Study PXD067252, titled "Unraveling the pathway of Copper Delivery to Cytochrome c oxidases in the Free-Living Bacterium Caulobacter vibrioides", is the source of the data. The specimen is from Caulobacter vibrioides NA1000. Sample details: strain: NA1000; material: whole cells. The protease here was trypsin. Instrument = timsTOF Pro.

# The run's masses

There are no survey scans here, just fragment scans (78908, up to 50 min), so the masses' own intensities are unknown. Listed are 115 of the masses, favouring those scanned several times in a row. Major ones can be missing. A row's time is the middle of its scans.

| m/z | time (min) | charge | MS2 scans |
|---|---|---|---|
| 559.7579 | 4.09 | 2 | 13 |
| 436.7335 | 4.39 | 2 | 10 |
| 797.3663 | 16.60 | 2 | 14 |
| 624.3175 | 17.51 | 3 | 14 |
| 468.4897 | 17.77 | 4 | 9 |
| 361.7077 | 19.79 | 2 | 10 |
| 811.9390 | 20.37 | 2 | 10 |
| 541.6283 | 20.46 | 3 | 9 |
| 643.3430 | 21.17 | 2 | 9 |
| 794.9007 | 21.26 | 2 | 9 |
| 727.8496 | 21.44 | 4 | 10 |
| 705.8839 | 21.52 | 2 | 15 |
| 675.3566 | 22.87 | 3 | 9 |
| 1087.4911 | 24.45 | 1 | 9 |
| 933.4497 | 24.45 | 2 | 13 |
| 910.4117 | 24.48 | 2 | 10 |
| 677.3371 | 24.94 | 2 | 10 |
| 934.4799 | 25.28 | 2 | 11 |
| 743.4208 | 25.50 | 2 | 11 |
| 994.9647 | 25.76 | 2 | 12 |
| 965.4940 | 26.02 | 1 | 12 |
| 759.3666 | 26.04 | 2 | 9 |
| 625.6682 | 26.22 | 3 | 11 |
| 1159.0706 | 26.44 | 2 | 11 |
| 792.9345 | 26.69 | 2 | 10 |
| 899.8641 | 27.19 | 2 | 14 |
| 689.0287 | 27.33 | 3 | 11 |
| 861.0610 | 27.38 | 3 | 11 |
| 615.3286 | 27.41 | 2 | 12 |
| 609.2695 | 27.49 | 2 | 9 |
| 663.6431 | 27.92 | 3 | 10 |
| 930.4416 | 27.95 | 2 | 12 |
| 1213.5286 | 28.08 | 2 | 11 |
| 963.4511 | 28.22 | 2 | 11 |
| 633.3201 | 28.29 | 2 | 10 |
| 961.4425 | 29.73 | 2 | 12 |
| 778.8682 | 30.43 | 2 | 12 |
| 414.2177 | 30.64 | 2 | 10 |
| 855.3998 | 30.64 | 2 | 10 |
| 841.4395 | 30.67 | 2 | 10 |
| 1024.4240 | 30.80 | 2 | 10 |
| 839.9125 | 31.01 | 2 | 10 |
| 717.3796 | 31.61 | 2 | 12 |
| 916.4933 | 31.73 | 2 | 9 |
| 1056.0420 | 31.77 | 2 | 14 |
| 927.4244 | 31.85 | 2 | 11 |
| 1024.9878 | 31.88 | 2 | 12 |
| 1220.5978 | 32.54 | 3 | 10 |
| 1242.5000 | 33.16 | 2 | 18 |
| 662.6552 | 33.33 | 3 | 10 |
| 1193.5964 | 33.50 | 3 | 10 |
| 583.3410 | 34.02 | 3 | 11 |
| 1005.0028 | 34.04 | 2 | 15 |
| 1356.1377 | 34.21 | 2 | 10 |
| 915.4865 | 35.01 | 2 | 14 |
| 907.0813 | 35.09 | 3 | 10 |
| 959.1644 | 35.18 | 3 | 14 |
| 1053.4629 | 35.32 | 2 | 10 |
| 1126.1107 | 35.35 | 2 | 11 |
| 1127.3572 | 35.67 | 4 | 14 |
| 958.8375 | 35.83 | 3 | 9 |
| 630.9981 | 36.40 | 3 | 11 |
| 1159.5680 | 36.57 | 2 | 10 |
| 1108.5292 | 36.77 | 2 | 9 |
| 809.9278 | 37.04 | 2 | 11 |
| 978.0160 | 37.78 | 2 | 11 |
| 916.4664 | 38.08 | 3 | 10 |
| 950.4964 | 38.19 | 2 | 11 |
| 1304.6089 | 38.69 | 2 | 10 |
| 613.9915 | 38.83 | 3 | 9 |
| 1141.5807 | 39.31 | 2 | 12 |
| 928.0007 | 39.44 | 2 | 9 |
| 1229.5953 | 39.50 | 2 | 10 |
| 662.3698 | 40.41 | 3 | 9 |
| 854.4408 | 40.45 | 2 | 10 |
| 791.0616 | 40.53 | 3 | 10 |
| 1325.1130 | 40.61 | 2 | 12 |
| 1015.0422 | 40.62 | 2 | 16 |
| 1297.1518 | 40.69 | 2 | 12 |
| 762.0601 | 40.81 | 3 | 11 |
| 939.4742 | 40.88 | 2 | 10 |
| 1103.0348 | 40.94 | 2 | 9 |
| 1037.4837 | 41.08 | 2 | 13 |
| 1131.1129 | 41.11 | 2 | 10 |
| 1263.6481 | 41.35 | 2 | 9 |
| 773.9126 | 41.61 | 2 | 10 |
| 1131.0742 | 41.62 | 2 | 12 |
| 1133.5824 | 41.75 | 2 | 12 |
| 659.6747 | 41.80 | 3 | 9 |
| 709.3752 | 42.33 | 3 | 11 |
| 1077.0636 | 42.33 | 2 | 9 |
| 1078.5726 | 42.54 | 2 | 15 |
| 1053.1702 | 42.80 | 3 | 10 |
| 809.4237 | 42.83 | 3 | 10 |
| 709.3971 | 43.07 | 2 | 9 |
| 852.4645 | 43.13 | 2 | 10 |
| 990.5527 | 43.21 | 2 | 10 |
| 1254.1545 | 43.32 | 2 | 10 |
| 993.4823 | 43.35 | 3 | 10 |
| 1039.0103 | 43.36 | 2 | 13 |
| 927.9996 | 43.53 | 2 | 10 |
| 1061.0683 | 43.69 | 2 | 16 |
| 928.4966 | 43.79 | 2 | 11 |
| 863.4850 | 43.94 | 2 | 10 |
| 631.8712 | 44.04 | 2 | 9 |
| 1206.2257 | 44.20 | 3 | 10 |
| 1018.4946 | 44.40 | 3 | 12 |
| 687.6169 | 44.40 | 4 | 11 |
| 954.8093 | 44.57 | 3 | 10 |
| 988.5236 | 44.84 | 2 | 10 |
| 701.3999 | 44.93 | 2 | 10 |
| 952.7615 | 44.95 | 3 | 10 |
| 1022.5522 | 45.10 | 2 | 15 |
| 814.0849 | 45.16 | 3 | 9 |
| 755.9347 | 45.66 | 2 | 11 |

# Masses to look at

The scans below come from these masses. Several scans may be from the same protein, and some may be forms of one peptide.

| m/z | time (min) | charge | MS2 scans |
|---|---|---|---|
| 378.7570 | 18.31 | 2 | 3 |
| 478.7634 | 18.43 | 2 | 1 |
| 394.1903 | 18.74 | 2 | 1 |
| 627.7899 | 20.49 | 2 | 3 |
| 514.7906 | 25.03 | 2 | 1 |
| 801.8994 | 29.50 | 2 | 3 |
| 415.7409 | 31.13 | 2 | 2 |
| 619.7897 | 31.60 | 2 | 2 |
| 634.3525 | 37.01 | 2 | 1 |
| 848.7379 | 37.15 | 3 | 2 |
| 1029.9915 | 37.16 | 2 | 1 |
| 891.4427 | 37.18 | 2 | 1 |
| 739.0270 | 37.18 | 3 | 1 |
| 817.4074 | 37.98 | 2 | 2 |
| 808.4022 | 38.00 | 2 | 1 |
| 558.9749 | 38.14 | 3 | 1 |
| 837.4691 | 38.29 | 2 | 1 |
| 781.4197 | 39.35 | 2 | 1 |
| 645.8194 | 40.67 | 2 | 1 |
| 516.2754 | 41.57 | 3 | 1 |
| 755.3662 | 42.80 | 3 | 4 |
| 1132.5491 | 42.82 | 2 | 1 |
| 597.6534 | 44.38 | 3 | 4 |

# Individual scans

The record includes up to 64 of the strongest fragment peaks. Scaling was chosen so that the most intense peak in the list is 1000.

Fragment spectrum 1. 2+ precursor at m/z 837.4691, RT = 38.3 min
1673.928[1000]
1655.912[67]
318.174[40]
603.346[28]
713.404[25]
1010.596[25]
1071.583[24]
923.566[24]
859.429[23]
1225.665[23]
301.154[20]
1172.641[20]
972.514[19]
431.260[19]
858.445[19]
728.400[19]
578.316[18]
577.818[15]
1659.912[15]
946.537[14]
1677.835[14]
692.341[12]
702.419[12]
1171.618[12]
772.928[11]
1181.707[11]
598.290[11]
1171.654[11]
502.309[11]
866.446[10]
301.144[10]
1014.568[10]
Peak annotations: 318.174 [y3] | 431.260 [y4] | 603.346 [y6] | 702.419 [y7] | 946.537 [y9] | 728.400 [b7] | 859.429 [b8] | 972.514 [b9] | 1071.583 [b10] | 1172.641 [b11] | 301.154 [y3-17] | 598.290 [b6-17] | 577.818 [b11-18^2] | 578.316 [b11-17^2] | 1225.665 [b12-18] | 1673.928 [precursor]
Best match: KGVENSLMLVTALNGK
Est. probability: 0.90
Competing matches: -
Protein: Fumarate hydratase class II (fumC, Q9A6I5)

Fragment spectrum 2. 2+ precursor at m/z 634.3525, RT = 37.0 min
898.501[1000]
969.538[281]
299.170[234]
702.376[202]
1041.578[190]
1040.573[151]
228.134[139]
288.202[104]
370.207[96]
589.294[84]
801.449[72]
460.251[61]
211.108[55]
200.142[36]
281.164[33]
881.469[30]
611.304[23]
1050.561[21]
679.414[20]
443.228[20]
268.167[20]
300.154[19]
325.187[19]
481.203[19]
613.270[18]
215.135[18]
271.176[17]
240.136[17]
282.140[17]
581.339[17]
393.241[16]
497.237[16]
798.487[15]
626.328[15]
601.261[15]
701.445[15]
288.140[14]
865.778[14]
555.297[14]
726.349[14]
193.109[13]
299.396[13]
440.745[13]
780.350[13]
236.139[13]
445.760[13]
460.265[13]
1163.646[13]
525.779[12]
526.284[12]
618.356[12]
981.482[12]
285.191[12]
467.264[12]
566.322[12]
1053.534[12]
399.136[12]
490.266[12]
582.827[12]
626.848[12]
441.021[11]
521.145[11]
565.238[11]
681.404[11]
Peak annotations: 288.202 [y2] | 460.251 [y4] | 589.294 [y5] | 702.376 [y6] | 801.449 [y7] | 898.501 [y8] | 969.538 [y9] | 1040.573 [y10] | 228.134 [b2] | 299.170 [b3] | 370.207 [b4] | 467.264 [b5] | 566.322 [b6] | 679.414 [b7] | 443.228 [y4-17] | 881.469 [y8-17] | 440.745 [y8-18^2] | 211.108 [b2-17] | 281.164 [b3-18] | 282.140 [b3-17] | 200.142 [a2] | 271.176 [a3] | 240.136 [int AAP] | 268.167 [int APV] | 300.154 [int LEG] | 611.304 [int PVLEGD] | 1041.578 [y10+i]
Best match: NLAAPVLEGDLR
Est. probability: 0.99
Competing matches: -
Protein: Sodium export permease protein (CCNA_03407, A0A0H3CBI4)

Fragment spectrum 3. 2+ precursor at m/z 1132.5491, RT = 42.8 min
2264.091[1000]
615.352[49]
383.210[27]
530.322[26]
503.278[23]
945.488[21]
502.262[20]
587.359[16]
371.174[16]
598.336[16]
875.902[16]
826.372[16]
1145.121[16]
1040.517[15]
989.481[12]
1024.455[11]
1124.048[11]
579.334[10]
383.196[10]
Peak annotations: 530.322 [y6] | 945.488 [y9] | 875.902 [y16^2] | 615.352 [b5] | 383.210 [b3-18] | 587.359 [a5] | 1124.048 [precursor-17^2] | 2264.091 [precursor]
Best match: WTILTPFESEDDHYAAAVAK
Est. probability: 0.60
Competing matches: -
Protein: prephenate dehydrogenase (CCNA_02307, A0A0H3CA35), if the peptide is right

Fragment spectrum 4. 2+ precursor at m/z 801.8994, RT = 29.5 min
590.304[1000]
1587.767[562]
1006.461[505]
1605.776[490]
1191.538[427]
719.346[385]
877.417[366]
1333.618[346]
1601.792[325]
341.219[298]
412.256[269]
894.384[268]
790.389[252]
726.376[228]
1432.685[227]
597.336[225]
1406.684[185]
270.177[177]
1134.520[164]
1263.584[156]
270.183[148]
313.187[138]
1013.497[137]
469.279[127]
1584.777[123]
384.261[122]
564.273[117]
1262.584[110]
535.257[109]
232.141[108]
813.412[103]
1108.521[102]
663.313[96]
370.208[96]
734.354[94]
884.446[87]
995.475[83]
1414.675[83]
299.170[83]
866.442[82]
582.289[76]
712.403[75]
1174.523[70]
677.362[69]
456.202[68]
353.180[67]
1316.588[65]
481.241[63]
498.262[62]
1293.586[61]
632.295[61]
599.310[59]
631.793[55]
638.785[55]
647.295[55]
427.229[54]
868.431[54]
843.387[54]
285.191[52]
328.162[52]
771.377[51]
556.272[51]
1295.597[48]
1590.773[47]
Peak annotations: 232.141 [y2] | 590.304 [y5] | 719.346 [y6] | 790.389 [y7] | 877.417 [y8] | 1006.461 [y9] | 1134.520 [y10] | 1191.538 [y11] | 1262.584 [y12] | 631.793 [y12^2] | 1333.618 [y13] | 1432.685 [y14] | 270.183 [b3] | 341.219 [b4] | 412.256 [b5] | 469.279 [b6] | 597.336 [b7] | 726.376 [b8] | 813.412 [b9] | 884.446 [b10] | 1013.497 [b11] | 1174.523 [y11-17] | 1316.588 [y13-17] | 1414.675 [y14-18] | 866.442 [b10-18] | 995.475 [b11-18] | 384.261 [a5] | 299.170 [int VAAG] | 328.162 [int AAGQ] | 632.295 [y12^2+i] | 1263.584 [y12+i]
Best match: GIVAAGQESAEPNFGR
Est. probability: 0.99
Competing matches: -
Protein: prephenate dehydrogenase (CCNA_02307, A0A0H3CA35)

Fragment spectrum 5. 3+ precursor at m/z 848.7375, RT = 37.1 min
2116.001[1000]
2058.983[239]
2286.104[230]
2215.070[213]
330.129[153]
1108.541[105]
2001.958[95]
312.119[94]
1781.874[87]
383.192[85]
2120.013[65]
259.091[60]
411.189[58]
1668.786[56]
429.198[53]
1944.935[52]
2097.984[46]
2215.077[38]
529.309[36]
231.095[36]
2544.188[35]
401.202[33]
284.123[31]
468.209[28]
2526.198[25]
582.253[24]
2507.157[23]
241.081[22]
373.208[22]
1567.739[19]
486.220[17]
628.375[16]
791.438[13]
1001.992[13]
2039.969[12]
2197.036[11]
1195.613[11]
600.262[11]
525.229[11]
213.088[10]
Peak annotations: 373.208 [y3] | 529.309 [y4] | 628.375 [y5] | 791.438 [y6] | 1195.613 [y9] | 1567.739 [y12] | 1668.786 [y13] | 1781.874 [y14] | 1944.935 [y15] | 2001.958 [y16] | 2058.983 [y17] | 2116.001 [y18] | 2215.070 [y19] | 2286.104 [y20] | 259.091 [b2] | 330.129 [b3] | 429.198 [b4] | 486.220 [b5] | 600.262 [b7] | 2097.984 [y18-18] | 241.081 [b2-18] | 312.119 [b3-18] | 411.189 [b4-18] | 468.209 [b5-18] | 525.229 [b6-18] | 582.253 [b7-18] | 231.095 [a2] | 401.202 [a4] | 2544.188 [precursor]
Best match: EEAVGGGYLTNEEFEQYVRPEK
Est. probability: 0.99
Competing matches: -
Protein: Fumarate hydratase class II (fumC, Q9A6I5)

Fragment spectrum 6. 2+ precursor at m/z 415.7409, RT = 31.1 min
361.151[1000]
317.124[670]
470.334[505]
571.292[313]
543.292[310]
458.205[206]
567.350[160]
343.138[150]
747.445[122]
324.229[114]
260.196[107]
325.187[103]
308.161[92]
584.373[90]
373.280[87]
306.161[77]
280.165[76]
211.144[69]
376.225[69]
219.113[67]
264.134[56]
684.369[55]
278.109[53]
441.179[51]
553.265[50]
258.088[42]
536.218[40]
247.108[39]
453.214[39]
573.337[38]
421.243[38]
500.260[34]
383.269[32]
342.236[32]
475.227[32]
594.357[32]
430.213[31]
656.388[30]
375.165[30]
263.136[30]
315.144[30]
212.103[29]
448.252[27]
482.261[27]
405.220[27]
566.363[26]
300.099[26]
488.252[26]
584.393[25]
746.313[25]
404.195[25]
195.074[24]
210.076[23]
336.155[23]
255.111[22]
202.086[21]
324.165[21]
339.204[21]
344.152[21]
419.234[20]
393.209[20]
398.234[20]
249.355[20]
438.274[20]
Peak annotations: -
Best match: not identified

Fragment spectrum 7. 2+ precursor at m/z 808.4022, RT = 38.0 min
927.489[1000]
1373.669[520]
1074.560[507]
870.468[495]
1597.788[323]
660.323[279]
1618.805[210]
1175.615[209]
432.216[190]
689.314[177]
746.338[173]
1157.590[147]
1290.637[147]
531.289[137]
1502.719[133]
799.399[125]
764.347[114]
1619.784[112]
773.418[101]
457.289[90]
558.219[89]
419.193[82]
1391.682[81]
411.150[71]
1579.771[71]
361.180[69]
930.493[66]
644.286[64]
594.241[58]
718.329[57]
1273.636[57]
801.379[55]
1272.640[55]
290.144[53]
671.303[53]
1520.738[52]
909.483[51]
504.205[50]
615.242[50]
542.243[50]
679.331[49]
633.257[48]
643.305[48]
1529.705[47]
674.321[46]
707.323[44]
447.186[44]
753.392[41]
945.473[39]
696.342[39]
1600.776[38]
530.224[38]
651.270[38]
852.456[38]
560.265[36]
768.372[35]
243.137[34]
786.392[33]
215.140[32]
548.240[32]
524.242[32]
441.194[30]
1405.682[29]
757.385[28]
Peak annotations: -
Best match: unassigned

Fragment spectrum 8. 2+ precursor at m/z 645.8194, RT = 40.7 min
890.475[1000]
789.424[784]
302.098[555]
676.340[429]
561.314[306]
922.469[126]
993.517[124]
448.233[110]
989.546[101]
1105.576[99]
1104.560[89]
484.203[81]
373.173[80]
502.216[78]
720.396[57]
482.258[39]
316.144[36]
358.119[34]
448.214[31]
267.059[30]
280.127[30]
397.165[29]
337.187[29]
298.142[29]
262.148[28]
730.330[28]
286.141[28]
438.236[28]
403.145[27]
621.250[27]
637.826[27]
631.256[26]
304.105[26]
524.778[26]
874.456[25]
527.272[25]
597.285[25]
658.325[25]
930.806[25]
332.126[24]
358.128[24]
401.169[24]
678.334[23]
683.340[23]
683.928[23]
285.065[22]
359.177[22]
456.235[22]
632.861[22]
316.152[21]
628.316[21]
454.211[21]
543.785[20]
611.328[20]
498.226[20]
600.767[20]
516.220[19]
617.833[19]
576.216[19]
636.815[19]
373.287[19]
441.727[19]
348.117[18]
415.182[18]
Peak annotations: 262.148 [y2] | 448.233 [y3] | 561.314 [y4] | 676.340 [y5] | 789.424 [y6] | 890.475 [y7] | 989.546 [y8] | 1104.560 [y9] | 302.098 [b3] | 401.169 [b4] | 502.216 [b5] | 730.330 [b7] | 658.325 [y5-18] | 543.785 [y9-18^2] | 484.203 [b5-18] | 597.285 [b6-18] | 373.173 [a4] | 636.815 [precursor-18^2] | 286.141 [int ADV] | 298.142 [int DVT-18] | 316.152 [int DVT]
Best match: DADVTLDLWSR
Est. probability: 0.99
Competing matches: -
Protein: Sodium export permease protein (CCNA_03407, A0A0H3CBI4)

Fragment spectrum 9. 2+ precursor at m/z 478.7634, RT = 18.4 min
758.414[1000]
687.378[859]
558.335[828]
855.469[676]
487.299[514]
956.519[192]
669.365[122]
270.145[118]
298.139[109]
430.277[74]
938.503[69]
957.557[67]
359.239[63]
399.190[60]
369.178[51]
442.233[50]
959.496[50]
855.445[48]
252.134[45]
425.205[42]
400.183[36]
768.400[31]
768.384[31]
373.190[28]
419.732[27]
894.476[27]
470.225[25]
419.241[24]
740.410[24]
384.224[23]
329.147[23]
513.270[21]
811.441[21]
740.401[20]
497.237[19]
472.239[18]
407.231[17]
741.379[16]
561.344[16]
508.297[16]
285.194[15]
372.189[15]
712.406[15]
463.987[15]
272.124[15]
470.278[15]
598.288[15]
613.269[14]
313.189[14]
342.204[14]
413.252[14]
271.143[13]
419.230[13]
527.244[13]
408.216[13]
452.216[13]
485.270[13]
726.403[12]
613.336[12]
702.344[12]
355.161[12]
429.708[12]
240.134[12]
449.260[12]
Peak annotations: 359.239 [y3] | 430.277 [y4] | 487.299 [y5] | 558.335 [y6] | 687.378 [y7] | 758.414 [y8] | 855.469 [y9] | 270.145 [b3] | 399.190 [b4] | 470.225 [b5] | 527.244 [b6] | 598.288 [b7] | 413.252 [y4-17] | 669.365 [y7-18] | 740.401 [y8-18] | 419.230 [y9-18^2] | 252.134 [b3-18] | 452.216 [b5-18] | 442.233 [a5] | 956.519 [precursor] | 272.124 [int AEA] | 298.139 [int PAE] | 313.189 [int AGAI] | 329.147 [int AEAG] | 369.178 [int PAEA] | 497.237 [int PAEAGA]
Best match: TPAEAGAIAR
Est. probability: 0.99
Competing matches: -
Protein: Sodium export permease protein (CCNA_03407, A0A0H3CBI4)

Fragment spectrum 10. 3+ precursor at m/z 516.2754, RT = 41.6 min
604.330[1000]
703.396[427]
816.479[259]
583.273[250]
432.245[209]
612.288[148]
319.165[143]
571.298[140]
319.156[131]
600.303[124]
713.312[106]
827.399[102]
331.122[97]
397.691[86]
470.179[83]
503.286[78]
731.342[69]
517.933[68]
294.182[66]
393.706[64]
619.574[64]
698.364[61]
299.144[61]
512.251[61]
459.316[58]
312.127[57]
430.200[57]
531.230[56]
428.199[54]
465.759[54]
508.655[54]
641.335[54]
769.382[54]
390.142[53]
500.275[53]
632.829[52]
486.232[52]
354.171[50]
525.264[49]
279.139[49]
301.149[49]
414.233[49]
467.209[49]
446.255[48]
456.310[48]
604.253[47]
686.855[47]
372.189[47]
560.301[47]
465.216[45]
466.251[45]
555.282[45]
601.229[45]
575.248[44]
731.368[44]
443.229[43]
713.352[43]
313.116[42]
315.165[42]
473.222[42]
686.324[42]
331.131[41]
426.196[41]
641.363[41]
Peak annotations: 319.165 [y3] | 432.245 [y4] | 503.286 [y5] | 604.330 [y6] | 703.396 [y7] | 816.479 [y8] | 600.303 [b6] | 731.342 [b7] | 301.149 [y3-18] | 414.233 [y4-18] | 465.759 [y9-17^2] | 686.855 [y13-18^2] | 470.179 [b5-17] | 583.273 [b6-17] | 827.399 [b8-17] | 315.165 [int NSL]
Best match: GVENSLMLVTALN(+0.98)GK
Est. probability: 0.95
Competing matches: -
Protein: Fumarate hydratase class II (fumC, Q9A6I5)

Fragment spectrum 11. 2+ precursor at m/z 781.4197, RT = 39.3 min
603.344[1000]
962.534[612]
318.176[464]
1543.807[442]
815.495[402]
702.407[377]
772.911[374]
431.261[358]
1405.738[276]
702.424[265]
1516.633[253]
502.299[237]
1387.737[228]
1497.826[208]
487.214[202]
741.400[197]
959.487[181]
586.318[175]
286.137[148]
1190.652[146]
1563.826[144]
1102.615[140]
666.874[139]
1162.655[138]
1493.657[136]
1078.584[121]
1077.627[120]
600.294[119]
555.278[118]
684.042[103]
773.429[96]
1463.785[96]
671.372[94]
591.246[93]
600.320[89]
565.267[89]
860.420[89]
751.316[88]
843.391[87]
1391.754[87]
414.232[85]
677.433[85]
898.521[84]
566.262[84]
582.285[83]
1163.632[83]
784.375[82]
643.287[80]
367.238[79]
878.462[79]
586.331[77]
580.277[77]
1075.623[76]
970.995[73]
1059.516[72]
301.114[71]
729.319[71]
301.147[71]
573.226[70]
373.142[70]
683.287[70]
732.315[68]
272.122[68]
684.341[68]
Compared with scan 1, this peptide measures about 112.10 Da lighter. Recurring here: that scan's y3, y4, y6 and y7. Moved by the same mass: scan 1's b9 to 860.420 (b8 here), b10 to 959.487 (b9 here).
Peak annotations: 318.176 [y3] | 431.261 [y4] | 502.299 [y5] | 603.344 [y6] | 702.407 [y7] | 815.495 [y8] | 962.534 [y9] | 1075.623 [y10] | 1162.655 [y11] | 1405.738 [y13] | 286.137 [b3] | 487.214 [b5] | 600.294 [b6] | 860.420 [b8] | 959.487 [b9] | 301.147 [y3-17] | 414.232 [y4-17] | 586.318 [y6-17] | 1387.737 [y13-18] | 582.285 [b6-18] | 729.319 [b7-18] | 843.391 [b8-17] | 772.911 [precursor-17^2]
Best match: GVENSLM(+15.99)LVTALNGK
Est. probability: 0.99
Competing matches: -
Protein: Fumarate hydratase class II (fumC, Q9A6I5)

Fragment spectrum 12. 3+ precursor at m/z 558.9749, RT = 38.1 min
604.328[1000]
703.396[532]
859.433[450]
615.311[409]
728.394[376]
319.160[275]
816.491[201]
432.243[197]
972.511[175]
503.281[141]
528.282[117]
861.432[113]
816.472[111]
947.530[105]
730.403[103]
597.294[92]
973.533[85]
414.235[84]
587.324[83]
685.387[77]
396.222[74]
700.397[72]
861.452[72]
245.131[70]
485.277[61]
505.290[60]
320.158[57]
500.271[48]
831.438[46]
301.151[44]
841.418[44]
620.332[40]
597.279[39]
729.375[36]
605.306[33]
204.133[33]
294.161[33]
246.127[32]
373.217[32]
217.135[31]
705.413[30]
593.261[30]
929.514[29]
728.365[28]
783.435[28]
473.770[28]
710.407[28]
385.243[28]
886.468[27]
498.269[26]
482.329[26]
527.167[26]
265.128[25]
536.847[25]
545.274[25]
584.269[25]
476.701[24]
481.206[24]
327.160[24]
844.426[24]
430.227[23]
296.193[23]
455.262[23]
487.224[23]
Compared with scan 1, this peptide measures about 0.98 Da heavier. The peaks in common include that scan's b7, b8 and b9. Moved by the same mass: that scan's y3 to 319.160, y4 to 432.243, y6 to 604.328, y7 to 703.396, y9 to 947.530.
Peak annotations: 204.133 [y2] | 319.160 [y3] | 432.243 [y4] | 503.281 [y5] | 604.328 [y6] | 703.396 [y7] | 816.491 [y8] | 947.530 [y9] | 414.235 [b4] | 528.282 [b5] | 615.311 [b6] | 728.394 [b7] | 859.433 [b8] | 430.227 [b8^2] | 972.511 [b9] | 301.151 [y3-18] | 294.161 [y6-17^2] | 685.387 [y7-18] | 929.514 [y9-18] | 396.222 [b4-18] | 597.294 [b6-18] | 841.418 [b8-18] | 700.397 [a7] | 831.438 [a8] | 217.135 [int LM-28] | 245.131 [int LM] | 385.243 [int LVTA]
Best match: KGVENSLMLVTALN(+0.98)GK
Est. probability: 0.98
Competing matches: -
Protein: Fumarate hydratase class II (fumC, Q9A6I5)

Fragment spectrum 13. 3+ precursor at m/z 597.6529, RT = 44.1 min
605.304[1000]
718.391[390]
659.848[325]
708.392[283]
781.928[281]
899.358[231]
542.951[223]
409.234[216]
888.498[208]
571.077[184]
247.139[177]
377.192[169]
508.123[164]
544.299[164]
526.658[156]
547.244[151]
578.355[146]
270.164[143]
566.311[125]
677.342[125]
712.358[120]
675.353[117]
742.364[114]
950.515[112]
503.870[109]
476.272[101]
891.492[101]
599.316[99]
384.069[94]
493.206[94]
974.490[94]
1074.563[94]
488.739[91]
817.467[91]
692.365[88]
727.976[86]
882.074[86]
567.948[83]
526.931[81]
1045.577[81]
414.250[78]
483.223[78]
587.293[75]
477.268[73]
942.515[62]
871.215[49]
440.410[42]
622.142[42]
Peak annotations: 476.272 [y4] | 605.304 [y5] | 718.391 [y6] | 817.467 [y7] | 409.234 [y7^2] | 888.498 [y8] | 566.311 [y10^2] | 708.392 [y13^2] | 781.928 [y14^2] | 974.490 [b9] | 587.293 [y5-18]
Best match: DIFVANKDAVLEMLGR
Est. probability: 0.99
Competing matches: -
Protein: prephenate dehydrogenase (CCNA_02307, A0A0H3CA35)

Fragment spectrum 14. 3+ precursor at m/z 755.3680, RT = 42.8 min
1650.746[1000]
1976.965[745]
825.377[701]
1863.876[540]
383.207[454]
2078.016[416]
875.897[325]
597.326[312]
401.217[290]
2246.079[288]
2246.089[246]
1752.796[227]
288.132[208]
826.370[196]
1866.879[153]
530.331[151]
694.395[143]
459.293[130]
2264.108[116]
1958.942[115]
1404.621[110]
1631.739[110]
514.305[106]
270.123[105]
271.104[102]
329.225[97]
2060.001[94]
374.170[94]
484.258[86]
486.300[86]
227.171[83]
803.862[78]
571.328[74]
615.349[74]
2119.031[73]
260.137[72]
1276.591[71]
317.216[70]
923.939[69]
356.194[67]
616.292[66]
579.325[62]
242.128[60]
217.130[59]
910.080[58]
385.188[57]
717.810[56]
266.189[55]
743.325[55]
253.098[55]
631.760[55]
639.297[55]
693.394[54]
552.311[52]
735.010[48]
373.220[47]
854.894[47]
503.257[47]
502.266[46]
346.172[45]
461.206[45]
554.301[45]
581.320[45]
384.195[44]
Peak annotations: 317.216 [y3] | 459.293 [y5] | 530.331 [y6] | 693.394 [y7] | 1276.591 [y12] | 825.377 [y15^2] | 875.897 [y16^2] | 1863.876 [y17] | 1976.965 [y18] | 2078.016 [y19] | 288.132 [b2] | 401.217 [b3] | 514.305 [b4] | 615.349 [b5] | 1631.739 [y15-18] | 923.939 [y17-17^2] | 1958.942 [y18-18] | 2060.001 [y19-18] | 270.123 [b2-18] | 383.207 [b3-18] | 694.395 [b6-18] | 260.137 [a2] | 373.220 [a3] | 374.170 [int PFE] | 461.206 [int PFES]
Best match: WTILTPFESEDDHYAAAVAK
Est. probability: 0.99
Competing matches: -
Protein: prephenate dehydrogenase (CCNA_02307, A0A0H3CA35)

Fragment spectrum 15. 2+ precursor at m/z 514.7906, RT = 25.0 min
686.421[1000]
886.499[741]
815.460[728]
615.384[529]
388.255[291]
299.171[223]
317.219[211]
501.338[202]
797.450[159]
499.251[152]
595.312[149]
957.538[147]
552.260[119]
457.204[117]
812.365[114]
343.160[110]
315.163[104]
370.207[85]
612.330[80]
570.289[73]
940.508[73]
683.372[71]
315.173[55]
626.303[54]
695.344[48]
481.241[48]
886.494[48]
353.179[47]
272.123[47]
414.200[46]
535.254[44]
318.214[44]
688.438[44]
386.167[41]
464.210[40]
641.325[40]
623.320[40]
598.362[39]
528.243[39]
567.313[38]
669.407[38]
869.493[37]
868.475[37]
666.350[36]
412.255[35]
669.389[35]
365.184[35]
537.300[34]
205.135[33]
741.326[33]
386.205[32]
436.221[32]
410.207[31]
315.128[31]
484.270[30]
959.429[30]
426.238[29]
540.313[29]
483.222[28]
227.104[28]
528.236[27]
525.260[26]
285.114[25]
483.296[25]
Peak annotations: 317.219 [y3] | 388.255 [y4] | 501.338 [y5] | 615.384 [y6] | 686.421 [y7] | 815.460 [y8] | 886.499 [y9] | 957.538 [y10] | 343.160 [b4] | 414.200 [b5] | 528.243 [b6] | 641.325 [b7] | 598.362 [y6-17] | 669.389 [y7-17] | 797.450 [y8-18] | 940.508 [y10-17] | 623.320 [b7-18] | 695.344 [b8-17] | 386.205 [a5] | 272.123 [int AAE] | 299.171 [int ANL] | 315.128 [int EAN] | 370.207 [int ANLA] | 386.167 [int AEAN] | 412.255 [int NLAL]
Best match: AAAEANLALGK
Est. probability: 0.99
Competing matches: -
Protein: Fumarate hydratase class II (fumC, Q9A6I5)

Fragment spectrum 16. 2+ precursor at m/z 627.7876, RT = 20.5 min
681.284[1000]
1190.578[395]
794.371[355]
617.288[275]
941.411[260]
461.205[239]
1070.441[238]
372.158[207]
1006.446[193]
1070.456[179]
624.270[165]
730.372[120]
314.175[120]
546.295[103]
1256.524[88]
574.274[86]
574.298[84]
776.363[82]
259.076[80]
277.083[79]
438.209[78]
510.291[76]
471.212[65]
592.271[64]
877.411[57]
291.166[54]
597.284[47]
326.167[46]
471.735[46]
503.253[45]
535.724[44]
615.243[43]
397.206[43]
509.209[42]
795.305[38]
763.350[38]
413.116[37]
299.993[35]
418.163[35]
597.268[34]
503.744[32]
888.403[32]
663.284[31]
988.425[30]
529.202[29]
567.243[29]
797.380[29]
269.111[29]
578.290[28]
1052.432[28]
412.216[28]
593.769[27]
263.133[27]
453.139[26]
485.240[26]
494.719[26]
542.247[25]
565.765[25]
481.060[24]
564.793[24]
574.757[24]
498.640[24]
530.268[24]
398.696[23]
Peak annotations: 291.166 [y3] | 438.209 [y4] | 567.243 [y5] | 624.270 [y6] | 681.284 [y7] | 794.371 [y8] | 941.411 [y9] | 471.212 [y9^2] | 1070.456 [y10] | 535.724 [y10^2] | 592.271 [y11^2] | 314.175 [b3] | 461.205 [b4] | 574.298 [b5] | 617.288 [y7-64] | 663.284 [y7-18] | 730.372 [y8-64] | 776.363 [y8-18] | 877.411 [y9-64] | 1052.432 [y10-18] | 510.291 [b5-64] | 546.295 [a5] | 503.253 [int IEM(+15.99)L]
Best match: AIEM(+15.99)LGGEM(+15.99)GSK
Est. probability: 0.99
Competing matches: -
Protein: Fumarate hydratase class II (fumC, Q9A6I5)

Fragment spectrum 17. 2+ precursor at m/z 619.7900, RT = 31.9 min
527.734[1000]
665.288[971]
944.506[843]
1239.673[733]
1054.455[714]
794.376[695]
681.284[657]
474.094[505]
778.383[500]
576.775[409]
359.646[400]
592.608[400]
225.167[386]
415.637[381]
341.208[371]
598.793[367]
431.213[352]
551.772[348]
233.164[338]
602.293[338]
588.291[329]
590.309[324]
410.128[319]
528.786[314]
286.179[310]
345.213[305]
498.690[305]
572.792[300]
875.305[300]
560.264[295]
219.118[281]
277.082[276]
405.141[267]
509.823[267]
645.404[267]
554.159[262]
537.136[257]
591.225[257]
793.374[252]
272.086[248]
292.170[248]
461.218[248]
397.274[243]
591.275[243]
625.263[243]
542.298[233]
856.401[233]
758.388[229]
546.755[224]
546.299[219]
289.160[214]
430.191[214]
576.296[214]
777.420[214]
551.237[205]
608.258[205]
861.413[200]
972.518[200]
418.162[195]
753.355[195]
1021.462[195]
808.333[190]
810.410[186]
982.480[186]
Relative to scan 16, this peptide measures about 16.00 Da lighter. Moved by the same mass, divided by the ion's charge: that scan's y7 to 665.288, y8 to 778.383, y10 to 1054.455, y10^2 to 527.734.
Peak annotations: 665.288 [y7] | 778.383 [y8] | 1054.455 [y10] | 527.734 [y10^2] | 861.413 [y9-64] | 286.179 [a3]
Best match: AIEM(+15.99)LGGEMGSK
Est. probability: 0.75
Competing matches: AIEMLGGEM(+15.99)GSK (0.15)
These differ only in where the modification sits.
Protein: Fumarate hydratase class II (fumC, Q9A6I5)

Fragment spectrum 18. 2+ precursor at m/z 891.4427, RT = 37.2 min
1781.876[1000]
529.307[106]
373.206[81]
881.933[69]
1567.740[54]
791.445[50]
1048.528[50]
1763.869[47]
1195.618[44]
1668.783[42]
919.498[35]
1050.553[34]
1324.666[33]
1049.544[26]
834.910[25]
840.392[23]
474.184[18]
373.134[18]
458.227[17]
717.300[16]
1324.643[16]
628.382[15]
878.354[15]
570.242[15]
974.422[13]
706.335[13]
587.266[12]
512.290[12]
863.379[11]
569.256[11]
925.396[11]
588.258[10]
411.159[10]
Relative to scan 5, this peptide measures about 762.32 Da lighter. Shared peaks include scan 5's y3, y4, y5, y6, y9, y12 and y13.
Peak annotations: 373.206 [y3] | 529.307 [y4] | 628.382 [y5] | 791.445 [y6] | 919.498 [y7] | 1048.528 [y8] | 1195.618 [y9] | 1324.643 [y10] | 1567.740 [y12] | 1668.783 [y13] | 834.910 [y13^2] | 458.227 [b4] | 587.266 [b5] | 863.379 [b7] | 512.290 [y4-17] | 569.256 [b5-18] | 570.242 [b5-17] | 717.300 [b6-17] | 974.422 [b8-17] | 1781.876 [precursor] | 373.134 [int NEE] | 474.184 [int TNEE]
Best match: LTNEEFEQYVRPEK
Est. probability: 0.99
Competing matches: -
Protein: Fumarate hydratase class II (fumC, Q9A6I5)

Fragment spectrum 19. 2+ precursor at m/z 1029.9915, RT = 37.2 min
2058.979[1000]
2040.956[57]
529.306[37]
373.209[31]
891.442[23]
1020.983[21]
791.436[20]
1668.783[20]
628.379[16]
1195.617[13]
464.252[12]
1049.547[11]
Compared with scan 18, this peptide measures about 277.10 Da heavier. The peaks in common include scan 18's y3, y4, y5, y6, y9 and y13.
Peak annotations: 373.209 [y3] | 529.306 [y4] | 628.379 [y5] | 791.436 [y6] | 1195.617 [y9] | 1668.783 [y13] | 891.442 [y14^2] | 1020.983 [precursor-18^2] | 2058.979 [precursor]
Best match: GGYLTNEEFEQYVRPEK
Est. probability: 0.90
Competing matches: -
Protein: Fumarate hydratase class II (fumC, Q9A6I5)

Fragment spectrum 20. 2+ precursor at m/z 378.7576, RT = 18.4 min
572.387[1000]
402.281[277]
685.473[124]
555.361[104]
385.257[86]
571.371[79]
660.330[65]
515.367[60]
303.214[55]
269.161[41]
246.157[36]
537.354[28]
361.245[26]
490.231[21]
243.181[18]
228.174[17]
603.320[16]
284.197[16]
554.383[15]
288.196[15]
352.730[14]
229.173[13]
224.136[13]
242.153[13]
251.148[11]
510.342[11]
Peak annotations: 303.214 [y2] | 402.281 [y3] | 515.367 [y4] | 572.387 [y5] | 685.473 [y6] | 242.153 [b3] | 385.257 [y3-17] | 555.361 [y5-17] | 224.136 [b3-18] | 284.197 [int LGI]
Best match: ALGIVKR
Est. probability: 0.99
Competing matches: -
Protein: Fumarate hydratase class II (fumC, Q9A6I5)

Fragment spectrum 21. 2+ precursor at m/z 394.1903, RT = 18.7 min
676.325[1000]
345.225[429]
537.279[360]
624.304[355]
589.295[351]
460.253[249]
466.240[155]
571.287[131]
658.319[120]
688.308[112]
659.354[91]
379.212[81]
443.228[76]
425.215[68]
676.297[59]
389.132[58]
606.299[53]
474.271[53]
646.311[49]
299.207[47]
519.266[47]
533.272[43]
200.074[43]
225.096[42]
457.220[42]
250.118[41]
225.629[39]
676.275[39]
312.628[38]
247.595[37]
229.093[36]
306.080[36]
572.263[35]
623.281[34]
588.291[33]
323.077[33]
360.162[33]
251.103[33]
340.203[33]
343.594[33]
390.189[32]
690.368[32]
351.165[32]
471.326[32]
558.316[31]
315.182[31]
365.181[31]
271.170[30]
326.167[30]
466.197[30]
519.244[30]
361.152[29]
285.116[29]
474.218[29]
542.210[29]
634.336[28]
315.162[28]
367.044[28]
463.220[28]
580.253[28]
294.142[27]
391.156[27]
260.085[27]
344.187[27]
Peak annotations: 379.212 [y3] | 466.240 [y4] | 537.279 [y5] | 624.304 [y6] | 251.103 [b2] | 466.197 [b5] | 519.266 [y5-18] | 606.299 [y6-18] | 391.156 [b4-18] | 294.142 [a3]
Best match: YSASGFR
Est. probability: 0.99
Competing matches: -
Protein: prephenate dehydrogenase (CCNA_02307, A0A0H3CA35)

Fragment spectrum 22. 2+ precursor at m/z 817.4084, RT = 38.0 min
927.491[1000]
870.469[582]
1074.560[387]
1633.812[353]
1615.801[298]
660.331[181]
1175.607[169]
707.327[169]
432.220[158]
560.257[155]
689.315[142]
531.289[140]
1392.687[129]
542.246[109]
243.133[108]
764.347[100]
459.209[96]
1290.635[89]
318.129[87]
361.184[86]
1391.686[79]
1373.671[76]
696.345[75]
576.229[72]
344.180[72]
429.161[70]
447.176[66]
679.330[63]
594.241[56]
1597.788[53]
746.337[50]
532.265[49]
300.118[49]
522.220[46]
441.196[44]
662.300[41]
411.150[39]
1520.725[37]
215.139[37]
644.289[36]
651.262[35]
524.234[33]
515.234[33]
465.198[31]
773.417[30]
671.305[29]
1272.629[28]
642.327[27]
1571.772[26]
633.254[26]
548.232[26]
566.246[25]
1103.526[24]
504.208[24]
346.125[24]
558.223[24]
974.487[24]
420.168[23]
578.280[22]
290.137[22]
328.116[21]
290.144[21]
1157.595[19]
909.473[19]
Peak annotations: 290.144 [y2] | 361.184 [y3] | 432.220 [y4] | 531.289 [y5] | 660.331 [y6] | 773.417 [y7] | 870.469 [y8] | 927.491 [y9] | 1074.560 [y10] | 1175.607 [y11] | 1290.635 [y12] | 1391.686 [y13] | 696.345 [y13^2] | 1520.725 [y14] | 243.133 [b2] | 344.180 [b3] | 459.209 [b4] | 560.257 [b5] | 707.327 [b6] | 764.347 [b7] | 974.487 [b9] | 1103.526 [b10] | 642.327 [y6-18] | 909.473 [y9-18] | 1157.595 [y11-18] | 1272.629 [y12-18] | 1373.671 [y13-18] | 441.196 [b4-18] | 542.246 [b5-18] | 689.315 [b6-18] | 746.337 [b7-18] | 215.139 [a2] | 532.265 [a5] | 679.330 [a6] | 1633.812 [precursor] | 300.118 [int TDT-18] | 318.129 [int TDT] | 328.116 [int ETD-18] | 346.125 [int ETD] | 447.176 [int ETDT] | 465.198 [int TDTF] | 1392.687 [y13+i]
Best match: IETDTFGPIEVAADR
Est. probability: 0.99
Competing matches: -
Protein: Fumarate hydratase class II (fumC, Q9A6I5)

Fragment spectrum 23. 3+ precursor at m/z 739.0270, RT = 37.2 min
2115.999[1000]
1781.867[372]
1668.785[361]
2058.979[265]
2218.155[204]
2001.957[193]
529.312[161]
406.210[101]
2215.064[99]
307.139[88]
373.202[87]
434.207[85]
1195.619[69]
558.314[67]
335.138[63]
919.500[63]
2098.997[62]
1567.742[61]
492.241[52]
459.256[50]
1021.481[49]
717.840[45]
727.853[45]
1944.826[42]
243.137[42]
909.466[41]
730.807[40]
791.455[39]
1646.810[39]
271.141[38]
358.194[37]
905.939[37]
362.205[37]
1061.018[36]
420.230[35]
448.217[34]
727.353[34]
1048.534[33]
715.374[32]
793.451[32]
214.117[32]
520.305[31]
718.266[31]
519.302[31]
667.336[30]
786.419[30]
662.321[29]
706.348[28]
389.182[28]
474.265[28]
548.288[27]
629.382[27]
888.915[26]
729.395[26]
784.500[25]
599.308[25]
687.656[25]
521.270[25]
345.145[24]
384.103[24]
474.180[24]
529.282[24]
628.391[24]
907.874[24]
Relative to scan 19, this peptide measures about 156.09 Da heavier. The peaks in common include that scan's y3, y4, y9 and y13.
Peak annotations: 373.202 [y3] | 529.312 [y4] | 791.455 [y6] | 919.500 [y7] | 1048.534 [y8] | 1195.619 [y9] | 727.353 [y11^2] | 1567.742 [y12] | 1668.785 [y13] | 1781.867 [y14] | 2001.957 [y16] | 2058.979 [y17] | 2115.999 [y18] | 214.117 [b3] | 271.141 [b4] | 434.207 [b5] | 1021.481 [y17-17^2] | 2098.997 [y18-17] | 529.282 [b6-18] | 406.210 [a5] | 2215.064 [precursor] | 335.138 [int GGGY] | 474.180 [int TNEE] | 727.853 [y11^2+i]
Best match: VGGGYLTNEEFEQYVRPEK
Est. probability: 0.99
Competing matches: -
Protein: Fumarate hydratase class II (fumC, Q9A6I5)

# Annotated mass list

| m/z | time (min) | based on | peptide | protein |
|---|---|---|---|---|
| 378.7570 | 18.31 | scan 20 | ALGIVKR | fumC |
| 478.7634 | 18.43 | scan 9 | TPAEAGAIAR | Sodium export permease protein (A0A0H3CBI4) |
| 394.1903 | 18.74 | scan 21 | YSASGFR | prephenate dehydrogenase (A0A0H3CA35) |
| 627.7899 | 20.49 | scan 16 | AIEM(+15.99)LGGEM(+15.99)GSK | fumC |
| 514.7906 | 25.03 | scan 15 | AAAEANLALGK | fumC |
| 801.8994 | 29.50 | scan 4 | GIVAAGQESAEPNFGR | prephenate dehydrogenase (A0A0H3CA35) |
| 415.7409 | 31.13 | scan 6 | unknown | - |
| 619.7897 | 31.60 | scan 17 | AIEM(+15.99)LGGEMGSK (site uncertain) | fumC |
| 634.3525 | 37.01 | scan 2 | NLAAPVLEGDLR | Sodium export permease protein (A0A0H3CBI4) |
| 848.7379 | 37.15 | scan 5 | EEAVGGGYLTNEEFEQYVRPEK | fumC |
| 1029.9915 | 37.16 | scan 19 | GGYLTNEEFEQYVRPEK | fumC |
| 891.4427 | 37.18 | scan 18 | LTNEEFEQYVRPEK | fumC |
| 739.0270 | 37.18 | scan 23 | VGGGYLTNEEFEQYVRPEK | fumC |
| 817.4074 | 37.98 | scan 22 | IETDTFGPIEVAADR | fumC |
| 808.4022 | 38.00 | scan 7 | unknown | - |
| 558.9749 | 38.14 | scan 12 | KGVENSLMLVTALN(+0.98)GK | fumC |
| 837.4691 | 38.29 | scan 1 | KGVENSLMLVTALNGK | fumC |
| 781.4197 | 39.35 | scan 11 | GVENSLM(+15.99)LVTALNGK | fumC |
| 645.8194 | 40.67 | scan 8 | DADVTLDLWSR | Sodium export permease protein (A0A0H3CBI4) |
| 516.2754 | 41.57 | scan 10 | GVENSLMLVTALN(+0.98)GK | fumC |
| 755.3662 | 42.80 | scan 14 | WTILTPFESEDDHYAAAVAK | prephenate dehydrogenase (A0A0H3CA35) |
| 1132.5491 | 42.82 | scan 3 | WTILTPFESEDDHYAAAVAK (uncertain) | prephenate dehydrogenase (A0A0H3CA35), if the peptide is right |
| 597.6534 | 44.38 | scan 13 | DIFVANKDAVLEMLGR | prephenate dehydrogenase (A0A0H3CA35) |

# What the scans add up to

- Scans 1, 5, 10, 11, 12, 15, 16, 17, 18, 19, 20, 22 and 23: 10 peptides of Fumarate hydratase class II (fumC, Q9A6I5). These scans cover residues 6-20, 47-64, 114-125, 400-415 and 437-458 of its 463 residues.
- Scans 2, 8 and 9: 3 peptides of Sodium export permease protein (CCNA_03407, A0A0H3CBI4). These scans cover residues 145-154 and 172-194 of its 476 residues.
- Scans 4, 13, 14 and 21: 4 peptides of prephenate dehydrogenase (CCNA_02307, A0A0H3CA35). These scans cover residues 148-167, 223-229, 244-259 and 292-307 of its 312 residues. Scan 3 may belong here too.